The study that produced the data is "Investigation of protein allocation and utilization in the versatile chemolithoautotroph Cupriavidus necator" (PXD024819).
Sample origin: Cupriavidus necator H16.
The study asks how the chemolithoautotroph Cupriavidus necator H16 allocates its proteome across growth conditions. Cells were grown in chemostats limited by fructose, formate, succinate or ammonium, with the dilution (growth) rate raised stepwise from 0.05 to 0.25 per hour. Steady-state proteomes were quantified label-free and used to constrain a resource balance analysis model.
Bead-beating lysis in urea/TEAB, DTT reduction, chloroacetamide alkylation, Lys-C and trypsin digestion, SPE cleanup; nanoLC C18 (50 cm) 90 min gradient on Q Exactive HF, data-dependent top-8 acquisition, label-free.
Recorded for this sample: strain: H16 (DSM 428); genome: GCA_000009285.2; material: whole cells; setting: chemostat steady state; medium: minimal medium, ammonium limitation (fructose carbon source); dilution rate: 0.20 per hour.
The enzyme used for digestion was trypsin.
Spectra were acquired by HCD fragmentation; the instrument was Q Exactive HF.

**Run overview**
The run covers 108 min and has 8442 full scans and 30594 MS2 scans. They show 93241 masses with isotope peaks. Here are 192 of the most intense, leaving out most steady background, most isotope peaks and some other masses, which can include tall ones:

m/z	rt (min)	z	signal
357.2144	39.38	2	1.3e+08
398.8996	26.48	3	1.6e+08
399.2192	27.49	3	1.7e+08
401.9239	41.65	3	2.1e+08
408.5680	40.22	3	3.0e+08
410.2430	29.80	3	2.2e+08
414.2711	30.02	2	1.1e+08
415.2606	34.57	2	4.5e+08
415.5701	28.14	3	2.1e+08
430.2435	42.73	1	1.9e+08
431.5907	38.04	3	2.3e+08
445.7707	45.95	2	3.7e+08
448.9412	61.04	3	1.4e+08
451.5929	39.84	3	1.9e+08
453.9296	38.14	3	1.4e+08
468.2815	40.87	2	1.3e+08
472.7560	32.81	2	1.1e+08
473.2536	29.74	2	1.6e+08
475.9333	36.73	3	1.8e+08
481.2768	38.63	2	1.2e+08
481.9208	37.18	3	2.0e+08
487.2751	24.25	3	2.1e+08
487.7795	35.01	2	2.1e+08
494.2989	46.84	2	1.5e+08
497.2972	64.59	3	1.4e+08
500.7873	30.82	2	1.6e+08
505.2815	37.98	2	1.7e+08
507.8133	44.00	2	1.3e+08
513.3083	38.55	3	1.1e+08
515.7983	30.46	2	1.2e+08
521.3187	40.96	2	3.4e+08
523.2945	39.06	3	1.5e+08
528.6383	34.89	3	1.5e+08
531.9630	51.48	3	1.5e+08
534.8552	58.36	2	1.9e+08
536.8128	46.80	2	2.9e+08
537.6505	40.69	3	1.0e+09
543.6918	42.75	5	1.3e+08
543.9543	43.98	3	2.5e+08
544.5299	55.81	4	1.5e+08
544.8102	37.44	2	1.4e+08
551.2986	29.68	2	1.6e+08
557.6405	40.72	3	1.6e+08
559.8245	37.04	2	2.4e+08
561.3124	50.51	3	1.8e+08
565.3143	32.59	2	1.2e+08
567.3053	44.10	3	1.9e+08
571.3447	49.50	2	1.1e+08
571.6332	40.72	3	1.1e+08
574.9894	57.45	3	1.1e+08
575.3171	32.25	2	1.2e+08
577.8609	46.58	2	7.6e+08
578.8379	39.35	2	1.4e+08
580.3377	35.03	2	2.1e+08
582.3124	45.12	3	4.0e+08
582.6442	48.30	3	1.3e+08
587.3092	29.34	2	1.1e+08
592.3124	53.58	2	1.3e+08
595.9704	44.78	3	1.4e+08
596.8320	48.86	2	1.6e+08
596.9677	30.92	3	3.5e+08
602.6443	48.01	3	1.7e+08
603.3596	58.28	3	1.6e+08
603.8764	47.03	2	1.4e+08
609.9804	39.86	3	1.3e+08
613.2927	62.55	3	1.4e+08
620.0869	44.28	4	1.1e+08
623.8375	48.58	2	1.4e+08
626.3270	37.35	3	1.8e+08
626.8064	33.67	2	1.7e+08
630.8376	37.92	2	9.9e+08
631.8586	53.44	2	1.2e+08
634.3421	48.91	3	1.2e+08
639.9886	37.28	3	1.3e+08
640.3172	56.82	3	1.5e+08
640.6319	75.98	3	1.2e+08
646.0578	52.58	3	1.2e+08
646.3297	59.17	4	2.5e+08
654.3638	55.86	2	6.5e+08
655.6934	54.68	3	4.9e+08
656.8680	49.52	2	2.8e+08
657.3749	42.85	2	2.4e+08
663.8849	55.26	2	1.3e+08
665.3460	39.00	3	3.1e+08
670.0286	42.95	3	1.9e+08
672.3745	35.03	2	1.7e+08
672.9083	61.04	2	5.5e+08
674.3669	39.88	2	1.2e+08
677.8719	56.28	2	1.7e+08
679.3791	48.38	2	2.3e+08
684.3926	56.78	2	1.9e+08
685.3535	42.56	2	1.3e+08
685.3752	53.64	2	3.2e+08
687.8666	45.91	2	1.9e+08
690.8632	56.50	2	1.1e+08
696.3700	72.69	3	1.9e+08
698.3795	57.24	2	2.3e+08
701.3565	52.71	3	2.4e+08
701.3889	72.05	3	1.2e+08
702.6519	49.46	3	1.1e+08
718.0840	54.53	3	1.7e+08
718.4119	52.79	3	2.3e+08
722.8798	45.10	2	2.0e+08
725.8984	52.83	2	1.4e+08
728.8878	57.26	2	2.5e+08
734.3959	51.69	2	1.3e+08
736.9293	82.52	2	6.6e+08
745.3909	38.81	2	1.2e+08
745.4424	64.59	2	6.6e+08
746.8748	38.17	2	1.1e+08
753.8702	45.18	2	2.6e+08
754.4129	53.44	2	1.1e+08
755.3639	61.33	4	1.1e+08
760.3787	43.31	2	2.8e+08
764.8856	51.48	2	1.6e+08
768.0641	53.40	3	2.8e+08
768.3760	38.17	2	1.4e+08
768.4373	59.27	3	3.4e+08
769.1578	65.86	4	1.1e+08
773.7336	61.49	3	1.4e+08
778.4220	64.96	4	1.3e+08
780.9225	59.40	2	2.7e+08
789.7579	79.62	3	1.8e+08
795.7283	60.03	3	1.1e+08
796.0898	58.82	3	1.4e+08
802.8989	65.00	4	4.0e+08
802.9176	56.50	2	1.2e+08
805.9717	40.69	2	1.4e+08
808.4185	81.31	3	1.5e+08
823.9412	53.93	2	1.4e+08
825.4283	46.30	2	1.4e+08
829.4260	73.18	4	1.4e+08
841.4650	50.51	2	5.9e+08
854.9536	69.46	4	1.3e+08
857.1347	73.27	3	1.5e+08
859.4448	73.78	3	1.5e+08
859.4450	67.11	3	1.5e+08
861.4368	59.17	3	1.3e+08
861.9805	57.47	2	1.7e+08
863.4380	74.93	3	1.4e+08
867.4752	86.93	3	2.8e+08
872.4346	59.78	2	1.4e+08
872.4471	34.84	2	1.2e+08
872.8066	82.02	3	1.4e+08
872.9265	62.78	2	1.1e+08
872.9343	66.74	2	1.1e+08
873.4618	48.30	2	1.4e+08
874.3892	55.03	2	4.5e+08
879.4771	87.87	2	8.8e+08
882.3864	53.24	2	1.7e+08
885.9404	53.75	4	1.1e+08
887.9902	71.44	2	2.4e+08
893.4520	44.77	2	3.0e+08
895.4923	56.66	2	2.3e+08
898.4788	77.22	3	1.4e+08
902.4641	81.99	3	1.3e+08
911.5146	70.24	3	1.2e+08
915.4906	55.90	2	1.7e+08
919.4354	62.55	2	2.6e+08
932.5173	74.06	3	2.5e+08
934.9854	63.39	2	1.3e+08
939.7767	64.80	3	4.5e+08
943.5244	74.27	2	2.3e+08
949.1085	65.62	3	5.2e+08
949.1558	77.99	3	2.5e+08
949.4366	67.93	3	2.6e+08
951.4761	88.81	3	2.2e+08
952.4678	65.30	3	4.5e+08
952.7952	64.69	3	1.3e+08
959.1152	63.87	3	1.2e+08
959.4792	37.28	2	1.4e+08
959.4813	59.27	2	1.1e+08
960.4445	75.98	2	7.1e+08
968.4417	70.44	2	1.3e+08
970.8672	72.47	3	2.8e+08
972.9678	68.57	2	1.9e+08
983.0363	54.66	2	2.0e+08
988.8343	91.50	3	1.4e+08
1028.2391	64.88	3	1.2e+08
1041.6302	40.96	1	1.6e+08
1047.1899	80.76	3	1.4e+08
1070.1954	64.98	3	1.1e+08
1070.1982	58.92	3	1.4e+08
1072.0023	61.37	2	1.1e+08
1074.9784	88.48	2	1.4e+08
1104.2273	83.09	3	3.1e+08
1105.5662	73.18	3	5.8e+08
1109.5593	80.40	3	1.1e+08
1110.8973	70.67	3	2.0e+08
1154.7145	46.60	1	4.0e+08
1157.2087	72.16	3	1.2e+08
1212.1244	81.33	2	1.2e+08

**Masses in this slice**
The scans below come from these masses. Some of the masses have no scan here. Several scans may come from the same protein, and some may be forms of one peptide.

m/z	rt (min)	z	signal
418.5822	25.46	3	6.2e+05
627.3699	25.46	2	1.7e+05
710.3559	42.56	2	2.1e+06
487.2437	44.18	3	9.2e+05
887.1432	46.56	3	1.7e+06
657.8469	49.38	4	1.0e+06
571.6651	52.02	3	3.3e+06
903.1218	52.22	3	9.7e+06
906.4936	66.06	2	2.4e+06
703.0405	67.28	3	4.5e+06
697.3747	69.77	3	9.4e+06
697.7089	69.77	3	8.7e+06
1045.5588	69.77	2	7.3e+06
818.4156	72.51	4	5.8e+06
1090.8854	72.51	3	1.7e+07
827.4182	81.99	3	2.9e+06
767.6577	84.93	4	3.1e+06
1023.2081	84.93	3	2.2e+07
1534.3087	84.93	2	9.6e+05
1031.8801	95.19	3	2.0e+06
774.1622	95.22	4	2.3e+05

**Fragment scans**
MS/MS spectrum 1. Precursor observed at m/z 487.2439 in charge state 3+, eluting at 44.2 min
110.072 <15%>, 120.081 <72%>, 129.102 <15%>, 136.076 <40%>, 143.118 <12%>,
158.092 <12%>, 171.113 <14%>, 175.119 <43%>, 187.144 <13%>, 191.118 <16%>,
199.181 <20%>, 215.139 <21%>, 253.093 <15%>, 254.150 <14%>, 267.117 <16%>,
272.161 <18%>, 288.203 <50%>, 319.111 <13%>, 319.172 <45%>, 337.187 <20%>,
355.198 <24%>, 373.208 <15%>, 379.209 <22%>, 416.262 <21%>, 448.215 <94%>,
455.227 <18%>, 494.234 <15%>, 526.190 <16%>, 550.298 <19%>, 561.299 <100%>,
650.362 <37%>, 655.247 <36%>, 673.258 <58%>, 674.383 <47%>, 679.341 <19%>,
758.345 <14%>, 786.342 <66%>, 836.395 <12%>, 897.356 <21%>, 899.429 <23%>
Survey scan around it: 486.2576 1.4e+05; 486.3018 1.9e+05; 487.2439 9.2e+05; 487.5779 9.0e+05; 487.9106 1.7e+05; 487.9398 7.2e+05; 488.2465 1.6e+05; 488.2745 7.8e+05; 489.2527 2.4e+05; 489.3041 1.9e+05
Fragment assignments:
561.299,y5
448.215,y4
120.081,imm F
786.342,b7
673.258,b6
674.383,y6
319.172,y3
175.119,y1
655.247,b6-H2O
899.429,b8
526.190,b5
110.072,imm H
253.093,b2
758.345,a7
158.092,y1-NH3
Best hit: DHGESFLLLESGR - 99%

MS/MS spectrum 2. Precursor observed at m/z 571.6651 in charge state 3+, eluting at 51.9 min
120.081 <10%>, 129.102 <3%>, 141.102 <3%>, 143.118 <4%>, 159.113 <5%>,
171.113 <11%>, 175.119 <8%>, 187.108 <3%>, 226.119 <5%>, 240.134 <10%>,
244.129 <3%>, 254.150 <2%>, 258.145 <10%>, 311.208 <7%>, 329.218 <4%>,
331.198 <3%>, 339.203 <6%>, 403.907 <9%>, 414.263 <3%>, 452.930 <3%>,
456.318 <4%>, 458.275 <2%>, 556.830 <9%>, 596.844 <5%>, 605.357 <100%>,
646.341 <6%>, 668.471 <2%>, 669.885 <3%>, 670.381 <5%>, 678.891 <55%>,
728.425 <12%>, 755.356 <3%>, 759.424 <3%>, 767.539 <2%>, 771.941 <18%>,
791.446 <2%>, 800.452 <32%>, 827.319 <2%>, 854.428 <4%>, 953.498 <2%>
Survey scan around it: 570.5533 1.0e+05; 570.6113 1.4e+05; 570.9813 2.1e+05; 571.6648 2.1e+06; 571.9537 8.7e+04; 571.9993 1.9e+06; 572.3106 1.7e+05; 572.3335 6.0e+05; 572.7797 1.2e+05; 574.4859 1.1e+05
Fragment assignments:
605.357,y12++
678.891,y13++
800.452,y16++
771.941,y15++
728.425,y14++
171.113,b2
240.134,b3-H2O
120.081,imm F
258.145,b3
556.830,y11++
175.119,y1
339.203,b4-H2O
226.119,int GSV-H2O
159.113,int SV-CO
670.381,y13-NH3++
596.844,y12-NH3++
143.118,a2
414.263,y8++
669.885,y13-H2O++
187.108,int SV
244.129,int GSV
254.150,int PGV
791.446,y16-H2O++
Best hit: LGSVFPGVEAGLAALRR - 99%

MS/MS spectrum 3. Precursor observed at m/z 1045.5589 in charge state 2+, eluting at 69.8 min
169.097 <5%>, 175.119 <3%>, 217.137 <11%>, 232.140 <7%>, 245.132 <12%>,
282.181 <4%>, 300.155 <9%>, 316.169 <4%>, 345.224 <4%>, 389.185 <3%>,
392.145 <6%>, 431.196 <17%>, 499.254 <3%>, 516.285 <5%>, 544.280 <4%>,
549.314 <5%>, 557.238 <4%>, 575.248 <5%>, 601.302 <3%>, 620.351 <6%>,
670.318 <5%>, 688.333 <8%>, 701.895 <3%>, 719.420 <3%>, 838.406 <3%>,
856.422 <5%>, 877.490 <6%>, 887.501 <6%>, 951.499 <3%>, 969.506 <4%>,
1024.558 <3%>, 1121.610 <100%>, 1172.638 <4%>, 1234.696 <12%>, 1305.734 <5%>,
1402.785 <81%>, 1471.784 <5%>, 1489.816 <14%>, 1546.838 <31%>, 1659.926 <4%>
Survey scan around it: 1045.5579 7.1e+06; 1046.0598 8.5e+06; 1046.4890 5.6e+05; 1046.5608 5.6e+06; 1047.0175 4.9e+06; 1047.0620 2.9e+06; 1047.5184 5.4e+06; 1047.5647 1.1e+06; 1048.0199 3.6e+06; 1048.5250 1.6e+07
Fragment assignments:
1121.610,y11
1402.785,y14
1546.838,y16
431.196,b4
1489.816,y15
245.132,b2
1234.696,y12
217.137,a2
300.155,int LAD
688.333,b7
232.140,y2
620.351,y6
877.490,y9
670.318,b7-H2O
549.314,y5
516.285,a5
1305.734,y13
169.097,int PA
856.422,b9
1659.926,y17
544.280,b5
282.181,int PAL
345.224,y3
316.169,b3
969.506,b10
951.499,b10-H2O
701.895,y14++
719.420,y7
838.406,b9-H2O
601.302,b6
175.119,y1
1024.558,y10
Best hit: MLADLGSPALPFGTVAGFIGR - 99%

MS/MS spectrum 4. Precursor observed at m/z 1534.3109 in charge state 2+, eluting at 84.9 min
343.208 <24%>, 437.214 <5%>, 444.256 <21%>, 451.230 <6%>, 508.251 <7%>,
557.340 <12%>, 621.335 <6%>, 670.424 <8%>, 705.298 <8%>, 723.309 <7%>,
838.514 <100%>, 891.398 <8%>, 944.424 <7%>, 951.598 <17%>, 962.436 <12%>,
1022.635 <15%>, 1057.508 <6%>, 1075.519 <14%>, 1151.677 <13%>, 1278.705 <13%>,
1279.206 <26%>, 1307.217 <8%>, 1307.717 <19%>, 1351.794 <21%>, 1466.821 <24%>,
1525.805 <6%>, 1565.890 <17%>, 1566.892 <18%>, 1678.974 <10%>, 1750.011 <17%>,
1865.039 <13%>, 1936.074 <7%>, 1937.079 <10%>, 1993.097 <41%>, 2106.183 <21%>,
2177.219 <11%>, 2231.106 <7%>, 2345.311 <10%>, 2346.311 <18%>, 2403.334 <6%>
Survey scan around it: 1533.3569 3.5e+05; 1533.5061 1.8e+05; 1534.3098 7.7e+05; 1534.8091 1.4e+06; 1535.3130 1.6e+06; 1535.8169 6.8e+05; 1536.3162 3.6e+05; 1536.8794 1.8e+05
Fragment assignments:
838.514,y8
1993.097,y20
1279.206,y27++ isotope
343.208,y3
1466.821,y14
444.256,y4
1351.794,y13
2106.183,y21
1307.717,y28++ isotope
2346.311,y24 isotope
1566.892,y15 isotope
1750.011,y17
951.598,y9
1565.890,y15
1022.635,y10
1075.519,b12
1151.677,y11
1865.039,y18
1278.705,y27++
962.436,b11
557.340,y5
2177.219,y22
1678.974,y16
2345.311,y24
1937.079,y19 isotope
705.298,b8-H2O
670.424,y6
1307.217,y28++
891.398,b10
1936.074,y19
723.309,b8
944.424,b11-H2O
1525.805,p-NH3++
451.230,int PGGPAA
1057.508,b12-H2O
Best hit: YGYAGPGGPAALGADALVDSLEALPALLTPAR - 99%

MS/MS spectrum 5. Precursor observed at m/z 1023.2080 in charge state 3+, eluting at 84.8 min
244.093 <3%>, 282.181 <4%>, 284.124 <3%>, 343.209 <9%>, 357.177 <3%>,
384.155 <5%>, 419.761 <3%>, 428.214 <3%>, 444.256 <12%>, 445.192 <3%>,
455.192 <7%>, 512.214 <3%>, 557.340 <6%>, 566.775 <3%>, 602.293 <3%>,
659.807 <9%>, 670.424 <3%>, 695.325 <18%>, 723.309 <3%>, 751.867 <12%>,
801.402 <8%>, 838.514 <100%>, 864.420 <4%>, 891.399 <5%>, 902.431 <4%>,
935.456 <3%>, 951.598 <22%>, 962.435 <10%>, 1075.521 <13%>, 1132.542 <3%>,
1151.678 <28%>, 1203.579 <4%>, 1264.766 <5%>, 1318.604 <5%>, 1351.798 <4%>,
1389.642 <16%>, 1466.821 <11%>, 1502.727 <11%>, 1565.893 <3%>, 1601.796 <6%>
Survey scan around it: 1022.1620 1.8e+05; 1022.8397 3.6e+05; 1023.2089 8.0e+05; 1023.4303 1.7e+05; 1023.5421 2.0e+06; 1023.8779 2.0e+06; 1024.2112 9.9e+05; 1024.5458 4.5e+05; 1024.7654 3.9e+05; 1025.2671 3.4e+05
The same neutral mass as scan 4, at another charge and at about the same time. Recurring here: scan 4's y5, y6, y8, y9, y11, y13, y14 and y15.
Fragment assignments:
838.514,y8
1151.678,y11
951.598,y9
1389.642,b16
1075.521,b12
444.256,y4
1502.727,b17
1466.821,y14
962.435,b11
343.209,y3
455.192,b4
557.340,y5
1601.796,b18
891.399,b10
1264.766,y12
1318.604,b15
384.155,b3
1351.798,y13
1203.579,b14
282.181,int ALP
1565.893,y15
357.177,int LGAD
670.424,y6
244.093,int GAD
723.309,b8
512.214,b5
419.761,y8++
1132.542,b13
445.192,int DSLE
Best hit: YGYAGPGGPAALGADALVDSLEALPALLTPAR - 99%

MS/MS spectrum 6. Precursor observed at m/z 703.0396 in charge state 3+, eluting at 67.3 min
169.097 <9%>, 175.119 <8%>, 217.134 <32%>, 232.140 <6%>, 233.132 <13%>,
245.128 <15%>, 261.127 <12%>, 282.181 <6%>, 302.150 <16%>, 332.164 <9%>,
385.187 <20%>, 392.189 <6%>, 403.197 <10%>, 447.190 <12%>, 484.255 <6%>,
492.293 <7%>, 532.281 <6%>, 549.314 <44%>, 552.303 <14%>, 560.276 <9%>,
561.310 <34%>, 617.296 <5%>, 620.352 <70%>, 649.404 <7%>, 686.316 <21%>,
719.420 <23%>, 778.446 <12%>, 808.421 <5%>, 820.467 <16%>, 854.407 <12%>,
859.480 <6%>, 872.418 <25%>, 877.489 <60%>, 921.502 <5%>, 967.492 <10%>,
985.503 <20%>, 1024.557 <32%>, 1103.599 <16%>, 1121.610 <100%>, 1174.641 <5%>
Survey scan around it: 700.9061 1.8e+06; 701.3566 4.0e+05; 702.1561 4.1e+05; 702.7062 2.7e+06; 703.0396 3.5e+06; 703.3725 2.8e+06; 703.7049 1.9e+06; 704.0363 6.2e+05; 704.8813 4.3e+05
Fragment assignments:
1121.610,y11
620.352,y6
877.489,y9
549.314,y5
561.310,y11++
1024.557,y10
217.134,int PF-CO
872.418,b9
719.420,y7
686.316,b7-H2O
985.503,b10
1103.599,y11-H2O
302.150,int PFG
820.467,y8
245.128,int PF
552.303,y11-H2O++
233.132,a2
854.407,b9-H2O
261.127,b2
447.190,b4
403.197,int PFGT
967.492,b10-H2O
560.276,b5
169.097,int PA
332.164,b3
175.119,y1
492.293,y4
282.181,int PAL
232.140,y2
859.480,y9-H2O
532.281,a5
808.421,b9-CH4SO
921.502,b10-CH4SO
617.296,b6
Best hit: M(+15.99)LADLGSPALPFGTVAGFIGR isolated at M+1 - 99%

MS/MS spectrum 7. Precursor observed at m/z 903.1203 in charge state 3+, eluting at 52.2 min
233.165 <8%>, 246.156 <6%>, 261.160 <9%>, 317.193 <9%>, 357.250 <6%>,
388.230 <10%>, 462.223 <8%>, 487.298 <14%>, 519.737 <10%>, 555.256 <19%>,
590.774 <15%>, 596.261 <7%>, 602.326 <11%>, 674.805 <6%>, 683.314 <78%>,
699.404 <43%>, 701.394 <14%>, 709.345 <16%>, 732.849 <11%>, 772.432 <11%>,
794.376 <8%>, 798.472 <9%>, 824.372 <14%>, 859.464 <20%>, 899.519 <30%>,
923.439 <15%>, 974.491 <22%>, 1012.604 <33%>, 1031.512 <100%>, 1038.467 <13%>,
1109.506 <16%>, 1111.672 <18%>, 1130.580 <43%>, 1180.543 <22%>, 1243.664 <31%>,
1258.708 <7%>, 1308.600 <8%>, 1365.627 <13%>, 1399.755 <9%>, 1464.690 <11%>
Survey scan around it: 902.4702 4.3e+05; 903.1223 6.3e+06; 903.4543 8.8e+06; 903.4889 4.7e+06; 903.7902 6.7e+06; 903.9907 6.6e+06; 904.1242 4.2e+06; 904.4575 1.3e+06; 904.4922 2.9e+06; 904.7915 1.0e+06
Fragment assignments:
1031.512,y11
683.314,b13++
1130.580,y12
1243.664,y13
974.491,y10
1180.543,b11
859.464,y9
555.256,b10++
1109.506,b10
709.345,b6
590.774,b11++
923.439,b8
487.298,y5
701.394,y7
824.372,b7
1038.467,b9
1365.627,b13
602.326,y6
1464.690,b14
732.849,b14++
772.432,y8
388.230,y4
519.737,b9++
1399.755,y15
317.193,y3
1308.600,b12
462.223,b8++
596.261,b5
246.156,y2
674.805,b13-NH3++
Best hit: HAC(+57.02)NLLDVDAAQGVLVGDSAVDVAAAR - 99%
Probably mixed in: LFADTM(+15.99)VITVPASSPIK, charge 2, m/z 903.49; its peaks: b2 261.160, y3 357.250, y7 699.404, b7 794.376, y8 798.472, y9 899.519, y10 1012.604, y11 1111.672, y12 1258.708

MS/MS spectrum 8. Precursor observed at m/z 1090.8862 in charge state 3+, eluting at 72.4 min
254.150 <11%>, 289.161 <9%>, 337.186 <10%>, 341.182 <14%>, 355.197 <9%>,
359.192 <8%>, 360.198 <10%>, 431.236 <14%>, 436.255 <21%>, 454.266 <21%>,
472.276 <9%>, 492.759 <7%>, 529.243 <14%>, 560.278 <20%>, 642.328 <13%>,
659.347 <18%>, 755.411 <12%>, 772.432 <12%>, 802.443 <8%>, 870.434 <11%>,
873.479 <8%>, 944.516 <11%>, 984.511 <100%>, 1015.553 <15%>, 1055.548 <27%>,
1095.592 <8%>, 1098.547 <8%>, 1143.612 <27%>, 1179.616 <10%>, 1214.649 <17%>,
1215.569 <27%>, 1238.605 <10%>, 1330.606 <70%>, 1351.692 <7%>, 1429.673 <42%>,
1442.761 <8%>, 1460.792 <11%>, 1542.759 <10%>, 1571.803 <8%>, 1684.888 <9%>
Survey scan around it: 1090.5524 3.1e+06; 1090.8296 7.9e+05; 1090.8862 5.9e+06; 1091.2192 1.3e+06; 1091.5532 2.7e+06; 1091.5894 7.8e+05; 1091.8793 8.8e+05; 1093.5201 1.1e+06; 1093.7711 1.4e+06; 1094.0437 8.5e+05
Fragment assignments:
984.511,y9
1330.606,y12
1429.673,y13
1215.569,y11
1055.548,y10
454.266,b5-H2O
560.278,y5
659.347,y6
341.182,b4-H2O
529.243,int PC(+57.02)TAV
431.236,y4
642.328,int PC(+57.02)TAVL
772.432,y7
755.411,y7-NH3
254.150,b3-H2O
870.434,y8-NH3
360.198,y3
1542.759,y14
472.276,b5
289.161,y2
1095.592,b11-H2O
359.192,b4
492.759,y9++
Best hit: ATVSLPC(+57.02)TAVLIDLDGTLVDC(+57.02)APDIVEAANR isolated at M+1 - 90%

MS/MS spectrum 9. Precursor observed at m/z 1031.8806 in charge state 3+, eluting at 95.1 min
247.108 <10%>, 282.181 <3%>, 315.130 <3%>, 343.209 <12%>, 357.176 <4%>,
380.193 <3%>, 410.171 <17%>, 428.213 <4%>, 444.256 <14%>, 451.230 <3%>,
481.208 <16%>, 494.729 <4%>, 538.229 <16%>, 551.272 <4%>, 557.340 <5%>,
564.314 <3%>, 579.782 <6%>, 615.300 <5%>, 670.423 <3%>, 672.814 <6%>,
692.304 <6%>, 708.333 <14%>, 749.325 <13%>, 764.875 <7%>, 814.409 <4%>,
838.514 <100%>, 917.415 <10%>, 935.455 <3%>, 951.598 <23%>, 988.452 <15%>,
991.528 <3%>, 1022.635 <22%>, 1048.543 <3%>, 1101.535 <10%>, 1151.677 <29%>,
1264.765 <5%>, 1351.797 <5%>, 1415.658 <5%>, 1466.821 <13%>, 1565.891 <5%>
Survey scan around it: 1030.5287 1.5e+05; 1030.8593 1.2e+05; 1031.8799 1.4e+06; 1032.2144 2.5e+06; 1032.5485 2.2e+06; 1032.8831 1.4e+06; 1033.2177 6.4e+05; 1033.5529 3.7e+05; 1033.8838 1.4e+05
Relative to scan 4, the neutral mass is about 26.01 Da heavier. Recurring here: scan 4's y6, y8, y9, y10, y11, y13, y14 and y15. Moved by the same mass: that scan's b8 to 749.325, b10 to 917.415, b11 to 988.452, b12 to 1101.535.
Fragment assignments:
838.514,y8
1151.677,y11
951.598,y9
1022.635,y10
410.171,b3
538.229,b5
481.208,b4
988.452,b11
444.256,y4
749.325,b8
1466.821,y14
343.209,y3
917.415,b10
247.108,b2
1101.535,b12
692.304,b7
1351.797,y13
1264.765,y12
1565.891,y15
557.340,y5
1415.658,b16
357.176,int LGAD
451.230,int PGGPAA
670.423,y6
282.181,int ALP
380.193,int PGGPA
315.130,int GADA
Best hit: (+26.02)-YGYAGPGGPAALGADALVDSLEALPALLTPAR - 85%

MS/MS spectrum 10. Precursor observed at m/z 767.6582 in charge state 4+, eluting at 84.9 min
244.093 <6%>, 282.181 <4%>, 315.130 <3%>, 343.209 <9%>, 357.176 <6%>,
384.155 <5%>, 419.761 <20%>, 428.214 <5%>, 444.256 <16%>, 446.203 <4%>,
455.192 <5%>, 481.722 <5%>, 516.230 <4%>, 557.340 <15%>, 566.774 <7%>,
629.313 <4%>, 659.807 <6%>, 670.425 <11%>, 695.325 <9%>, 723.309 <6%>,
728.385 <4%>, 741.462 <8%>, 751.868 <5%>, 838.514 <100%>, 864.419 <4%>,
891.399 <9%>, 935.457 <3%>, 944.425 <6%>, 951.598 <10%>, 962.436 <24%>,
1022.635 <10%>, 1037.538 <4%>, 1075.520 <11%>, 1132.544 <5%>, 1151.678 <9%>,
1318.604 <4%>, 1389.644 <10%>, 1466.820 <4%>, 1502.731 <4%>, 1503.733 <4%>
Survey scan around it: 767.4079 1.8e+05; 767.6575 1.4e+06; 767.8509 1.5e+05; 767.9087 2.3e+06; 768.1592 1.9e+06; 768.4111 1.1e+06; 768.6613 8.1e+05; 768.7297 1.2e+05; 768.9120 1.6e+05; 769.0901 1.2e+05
The same neutral mass as scan 5, at another charge and at about the same time. Shared peaks include that scan's y4, y5, y6, y8, y8++, y9, y11 and y14.
Fragment assignments:
838.514,y8
962.436,b11
419.761,y8++
444.256,y4
557.340,y5
670.425,y6
1075.520,b12
1022.635,y10
1389.644,b16
951.598,y9
891.399,b10
1151.678,y11
343.209,y3
741.462,y7
357.176,int LGAD
723.309,b8
244.093,int GAD
944.425,b11-H2O
455.192,b4
1132.544,b13
384.155,b3
282.181,int ALP
1318.604,b15
1503.733,b17 isotope
1466.820,y14
1502.731,b17
315.130,int GADA
Best hit: YGYAGPGGPAALGADALVDSLEALPALLTPAR - 99%

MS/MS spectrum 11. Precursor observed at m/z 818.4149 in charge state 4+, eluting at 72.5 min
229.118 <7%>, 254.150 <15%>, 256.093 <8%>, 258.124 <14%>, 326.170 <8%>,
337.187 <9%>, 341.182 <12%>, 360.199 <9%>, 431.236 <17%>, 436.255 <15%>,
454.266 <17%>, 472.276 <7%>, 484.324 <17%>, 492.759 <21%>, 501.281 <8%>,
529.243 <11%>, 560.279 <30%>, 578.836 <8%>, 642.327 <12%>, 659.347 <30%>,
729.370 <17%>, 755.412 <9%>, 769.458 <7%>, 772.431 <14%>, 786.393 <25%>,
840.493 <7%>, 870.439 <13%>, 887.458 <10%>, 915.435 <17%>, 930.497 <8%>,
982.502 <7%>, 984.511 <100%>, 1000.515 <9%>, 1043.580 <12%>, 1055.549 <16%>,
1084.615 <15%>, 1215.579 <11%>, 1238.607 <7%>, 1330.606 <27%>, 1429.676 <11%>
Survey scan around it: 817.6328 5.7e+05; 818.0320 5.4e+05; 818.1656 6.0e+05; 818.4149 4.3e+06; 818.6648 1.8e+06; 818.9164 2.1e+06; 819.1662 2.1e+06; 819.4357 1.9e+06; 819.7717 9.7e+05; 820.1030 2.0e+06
Fragment assignments:
984.511,y9
659.347,y6
560.279,y5
1330.606,y12
492.759,y9++
431.236,y4
454.266,b5-H2O
1055.549,y10
254.150,b3-H2O
772.431,y7
870.439,y8-NH3
642.327,int PC(+57.02)TAVL
341.182,b4-H2O
529.243,int PC(+57.02)TAV
1215.579,y11
1429.676,y13
887.458,y8
755.412,y7-NH3
360.199,y3
1000.515,b10
326.170,int PDI
229.118,int ID
472.276,b5
982.502,b10-H2O
Best hit: ATVSLPC(+57.02)TAVLIDLDGTLVDC(+57.02)APDIVEAANR isolated at M+1 - 90%

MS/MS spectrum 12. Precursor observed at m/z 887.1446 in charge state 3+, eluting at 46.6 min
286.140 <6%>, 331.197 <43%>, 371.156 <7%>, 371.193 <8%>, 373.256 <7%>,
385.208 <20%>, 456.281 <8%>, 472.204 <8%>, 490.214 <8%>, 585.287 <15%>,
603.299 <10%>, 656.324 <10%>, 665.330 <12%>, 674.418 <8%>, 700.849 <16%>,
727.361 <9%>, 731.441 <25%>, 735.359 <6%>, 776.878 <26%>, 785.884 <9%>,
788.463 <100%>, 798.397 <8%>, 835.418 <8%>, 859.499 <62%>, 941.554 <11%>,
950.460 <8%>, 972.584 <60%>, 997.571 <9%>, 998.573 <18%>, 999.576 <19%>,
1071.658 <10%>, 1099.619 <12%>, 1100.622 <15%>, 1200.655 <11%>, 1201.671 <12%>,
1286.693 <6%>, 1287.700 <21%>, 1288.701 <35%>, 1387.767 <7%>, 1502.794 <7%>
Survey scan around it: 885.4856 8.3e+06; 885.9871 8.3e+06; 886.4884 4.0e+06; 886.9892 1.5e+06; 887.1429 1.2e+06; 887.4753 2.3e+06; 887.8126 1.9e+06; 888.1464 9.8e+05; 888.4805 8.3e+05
Fragment assignments:
788.463,y8
859.499,y9
972.584,y10
731.441,y7
700.849,b14++
585.287,b6-H2O
665.330,b13++
1071.658,y11
656.324,b7-H2O
603.299,b6
785.884,b16-H2O++
835.418,b17-H2O++
674.418,y6
472.204,b5-H2O
490.214,b5
371.156,b4-H2O
373.256,y3
735.359,b15-H2O++
Best hit: TDTATIADKPSVEASTVLAGGSTLVVR - 90%

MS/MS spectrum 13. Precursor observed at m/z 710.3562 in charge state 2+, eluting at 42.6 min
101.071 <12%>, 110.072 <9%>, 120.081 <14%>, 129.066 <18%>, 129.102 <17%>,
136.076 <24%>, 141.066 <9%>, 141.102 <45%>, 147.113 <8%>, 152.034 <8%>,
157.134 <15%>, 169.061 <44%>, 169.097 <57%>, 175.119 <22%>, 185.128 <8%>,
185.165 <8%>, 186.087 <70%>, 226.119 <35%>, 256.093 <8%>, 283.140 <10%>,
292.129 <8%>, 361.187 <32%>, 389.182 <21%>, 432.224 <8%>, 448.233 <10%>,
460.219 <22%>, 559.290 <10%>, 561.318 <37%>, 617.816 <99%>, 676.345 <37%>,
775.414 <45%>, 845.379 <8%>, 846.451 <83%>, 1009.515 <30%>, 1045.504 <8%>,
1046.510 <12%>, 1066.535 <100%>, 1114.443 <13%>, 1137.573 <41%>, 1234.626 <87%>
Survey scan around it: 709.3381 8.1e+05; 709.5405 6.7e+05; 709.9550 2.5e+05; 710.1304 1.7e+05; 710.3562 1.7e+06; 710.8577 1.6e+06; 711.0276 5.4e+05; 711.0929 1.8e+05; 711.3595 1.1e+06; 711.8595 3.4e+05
Fragment assignments:
1066.535,y9
617.816,y11++
1234.626,y11
846.451,y7
186.087,b2
169.097,int PA
775.414,y6
141.102,int PA-CO
169.061,b2-NH3
1137.573,y10
676.345,y5
561.318,y4
226.119,int QP
1009.515,y8
136.076,imm Y
460.219,int PAGYA
175.119,y1
389.182,int PAGY
129.066,int AG
101.071,imm Q
448.233,y3
559.290,int PAGYAV
283.140,b3
292.129,int AGY
Best hit: GQPAGYAVDLC(+57.02)LR - 99%

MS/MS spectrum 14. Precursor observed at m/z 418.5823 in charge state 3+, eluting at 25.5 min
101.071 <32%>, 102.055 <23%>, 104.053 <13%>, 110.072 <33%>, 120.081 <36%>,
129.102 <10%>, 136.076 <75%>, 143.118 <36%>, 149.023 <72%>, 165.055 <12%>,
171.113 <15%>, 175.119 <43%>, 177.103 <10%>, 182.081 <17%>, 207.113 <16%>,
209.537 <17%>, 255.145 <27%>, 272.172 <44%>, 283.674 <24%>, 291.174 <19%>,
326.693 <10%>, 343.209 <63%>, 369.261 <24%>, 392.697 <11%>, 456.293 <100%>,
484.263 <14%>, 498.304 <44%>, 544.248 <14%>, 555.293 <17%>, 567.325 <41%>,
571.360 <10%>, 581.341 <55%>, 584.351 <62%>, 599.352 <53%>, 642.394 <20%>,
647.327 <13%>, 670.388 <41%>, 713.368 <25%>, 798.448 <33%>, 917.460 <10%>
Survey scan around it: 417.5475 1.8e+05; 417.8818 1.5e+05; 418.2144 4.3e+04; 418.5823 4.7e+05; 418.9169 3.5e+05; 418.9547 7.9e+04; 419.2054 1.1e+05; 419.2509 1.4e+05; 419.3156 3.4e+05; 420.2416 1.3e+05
Fragment assignments:
456.293,y4
343.209,y3
584.351,y5
581.341,b5-H2O
599.352,b5
272.172,y2
498.304,b4
175.119,y1
567.325,y5-NH3
670.388,b6
120.081,b2-NH3++
798.448,b7
101.071,imm Q
255.145,y2-NH3
369.261,b3
102.055,imm E
642.394,a6
291.174,b5-H2O++
326.693,b6-H2O++
571.360,a5
Best hit: RVLETAQLAPR - 99%

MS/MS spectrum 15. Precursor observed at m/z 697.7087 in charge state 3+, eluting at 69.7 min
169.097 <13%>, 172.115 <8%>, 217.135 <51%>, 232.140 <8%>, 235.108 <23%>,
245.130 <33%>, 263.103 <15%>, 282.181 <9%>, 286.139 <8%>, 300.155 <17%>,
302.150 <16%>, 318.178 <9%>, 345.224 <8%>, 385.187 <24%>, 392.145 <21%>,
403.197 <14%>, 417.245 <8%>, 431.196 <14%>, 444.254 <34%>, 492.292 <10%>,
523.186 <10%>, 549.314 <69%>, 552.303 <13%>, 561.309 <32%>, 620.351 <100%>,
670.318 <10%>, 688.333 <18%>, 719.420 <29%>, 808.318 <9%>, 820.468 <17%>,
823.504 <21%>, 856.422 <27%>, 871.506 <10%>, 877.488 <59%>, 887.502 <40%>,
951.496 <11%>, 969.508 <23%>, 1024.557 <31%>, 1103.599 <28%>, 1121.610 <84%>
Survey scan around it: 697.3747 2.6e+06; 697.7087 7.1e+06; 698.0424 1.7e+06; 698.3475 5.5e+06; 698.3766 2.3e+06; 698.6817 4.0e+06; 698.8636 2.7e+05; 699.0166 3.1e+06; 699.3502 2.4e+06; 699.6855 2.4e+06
Fragment assignments:
620.351,y6
1121.610,y11
549.314,y5
877.488,y9
217.135,a2
245.130,b2
561.309,y11++
1024.557,y10
719.420,y7
1103.599,y11-H2O
856.422,b9
969.508,b10
688.333,b7
300.155,int LAD
820.468,y8
302.150,int PFG
403.197,a4
431.196,b4
552.303,y11-H2O++
169.097,int PA
951.496,b10-H2O
492.292,y4
670.318,b7-H2O
282.181,int PAL
232.140,y2
286.139,int DLG
345.224,y3
Best hit: MLADLGSPALPFGTVAGFIGR isolated at M+1 - 99%

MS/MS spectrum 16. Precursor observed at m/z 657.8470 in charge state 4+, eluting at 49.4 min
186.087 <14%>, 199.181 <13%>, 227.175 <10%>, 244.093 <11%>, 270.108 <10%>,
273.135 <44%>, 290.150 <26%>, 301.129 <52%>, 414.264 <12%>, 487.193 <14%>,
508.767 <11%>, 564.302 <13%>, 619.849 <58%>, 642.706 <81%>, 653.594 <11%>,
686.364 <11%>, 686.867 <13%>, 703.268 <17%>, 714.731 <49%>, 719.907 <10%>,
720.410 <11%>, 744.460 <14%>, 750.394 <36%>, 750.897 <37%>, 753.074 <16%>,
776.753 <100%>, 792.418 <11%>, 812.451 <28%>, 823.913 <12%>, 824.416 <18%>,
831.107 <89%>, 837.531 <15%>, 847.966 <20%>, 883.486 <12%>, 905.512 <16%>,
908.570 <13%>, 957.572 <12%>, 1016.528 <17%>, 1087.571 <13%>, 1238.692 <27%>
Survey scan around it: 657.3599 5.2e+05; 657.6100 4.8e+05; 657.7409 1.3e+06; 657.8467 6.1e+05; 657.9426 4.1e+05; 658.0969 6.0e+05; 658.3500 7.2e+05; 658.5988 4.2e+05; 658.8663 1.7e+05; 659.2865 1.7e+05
Fragment assignments:
776.753,y23+++
831.107,y24+++
642.706,y19+++
301.129,b2
714.731,y21+++
273.135,a2
703.268,b6
753.074,y22+++
487.193,b4
414.264,y8++
653.594,p-NH3++++
720.410,y14-NH3++ isotope
719.907,y14-NH3++
Best hit: HYADTN(+0.98)GRLGSVFPGVEAGLAALRR - 75%

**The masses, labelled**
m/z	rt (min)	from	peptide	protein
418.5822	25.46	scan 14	RVLETAQLAPR	cbbZP
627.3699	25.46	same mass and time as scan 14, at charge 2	RVLETAQLAPR	cbbZP
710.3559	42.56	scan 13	GQPAGYAVDLC(+57.02)LR	ABC-type transporter, periplasmic component: PAAT family (Q0K0Q5)
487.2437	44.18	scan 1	DHGESFLLLESGR	ABC-type transporter, periplasmic component: PAAT family (Q0K0Q5)
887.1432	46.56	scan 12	TDTATIADKPSVEASTVLAGGSTLVVR	lptB
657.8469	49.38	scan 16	HYADTN(+0.98)GRLGSVFPGVEAGLAALRR (uncertain)	cbbZP, if the peptide is right
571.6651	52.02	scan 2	LGSVFPGVEAGLAALRR	cbbZP
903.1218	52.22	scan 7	HAC(+57.02)NLLDVDAAQGVLVGDSAVDVAAAR	cbbZP
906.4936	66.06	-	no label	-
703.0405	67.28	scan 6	M(+15.99)LADLGSPALPFGTVAGFIGR isolated at M+1	cbbZP
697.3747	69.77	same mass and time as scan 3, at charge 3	MLADLGSPALPFGTVAGFIGR	cbbZP
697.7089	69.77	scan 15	MLADLGSPALPFGTVAGFIGR isolated at M+1	cbbZP
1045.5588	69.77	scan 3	MLADLGSPALPFGTVAGFIGR	cbbZP
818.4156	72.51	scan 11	ATVSLPC(+57.02)TAVLIDLDGTLVDC(+57.02)APDIVEAANR isolated at M+1	cbbZP
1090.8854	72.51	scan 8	ATVSLPC(+57.02)TAVLIDLDGTLVDC(+57.02)APDIVEAANR isolated at M+1	cbbZP
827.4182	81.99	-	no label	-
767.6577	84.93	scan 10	YGYAGPGGPAALGADALVDSLEALPALLTPAR	cbbZP
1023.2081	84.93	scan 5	YGYAGPGGPAALGADALVDSLEALPALLTPAR	cbbZP
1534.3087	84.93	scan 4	YGYAGPGGPAALGADALVDSLEALPALLTPAR	cbbZP
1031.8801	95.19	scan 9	(+26.02)-YGYAGPGGPAALGADALVDSLEALPALLTPAR	cbbZP
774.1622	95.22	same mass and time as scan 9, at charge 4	(+26.02)-YGYAGPGGPAALGADALVDSLEALPALLTPAR	cbbZP

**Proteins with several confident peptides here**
- Scans 1 and 13: 2 peptides of ABC-type transporter, periplasmic component: PAAT family (H16_B1634, Q0K0Q5). These scans cover residues 72-84 and 196-208 of its 312 residues.
- Scans 2, 3, 4, 5, 6, 7, 8, 9, 10, 11, 14 and 15: 6 peptides of Phosphoglycolate phosphatase, plasmid (cbbZP, P40853). These scans cover residues 2-53, 61-71, 92-108, 158-184 and 195-226 of its 231 residues. Scan 16 may belong here too.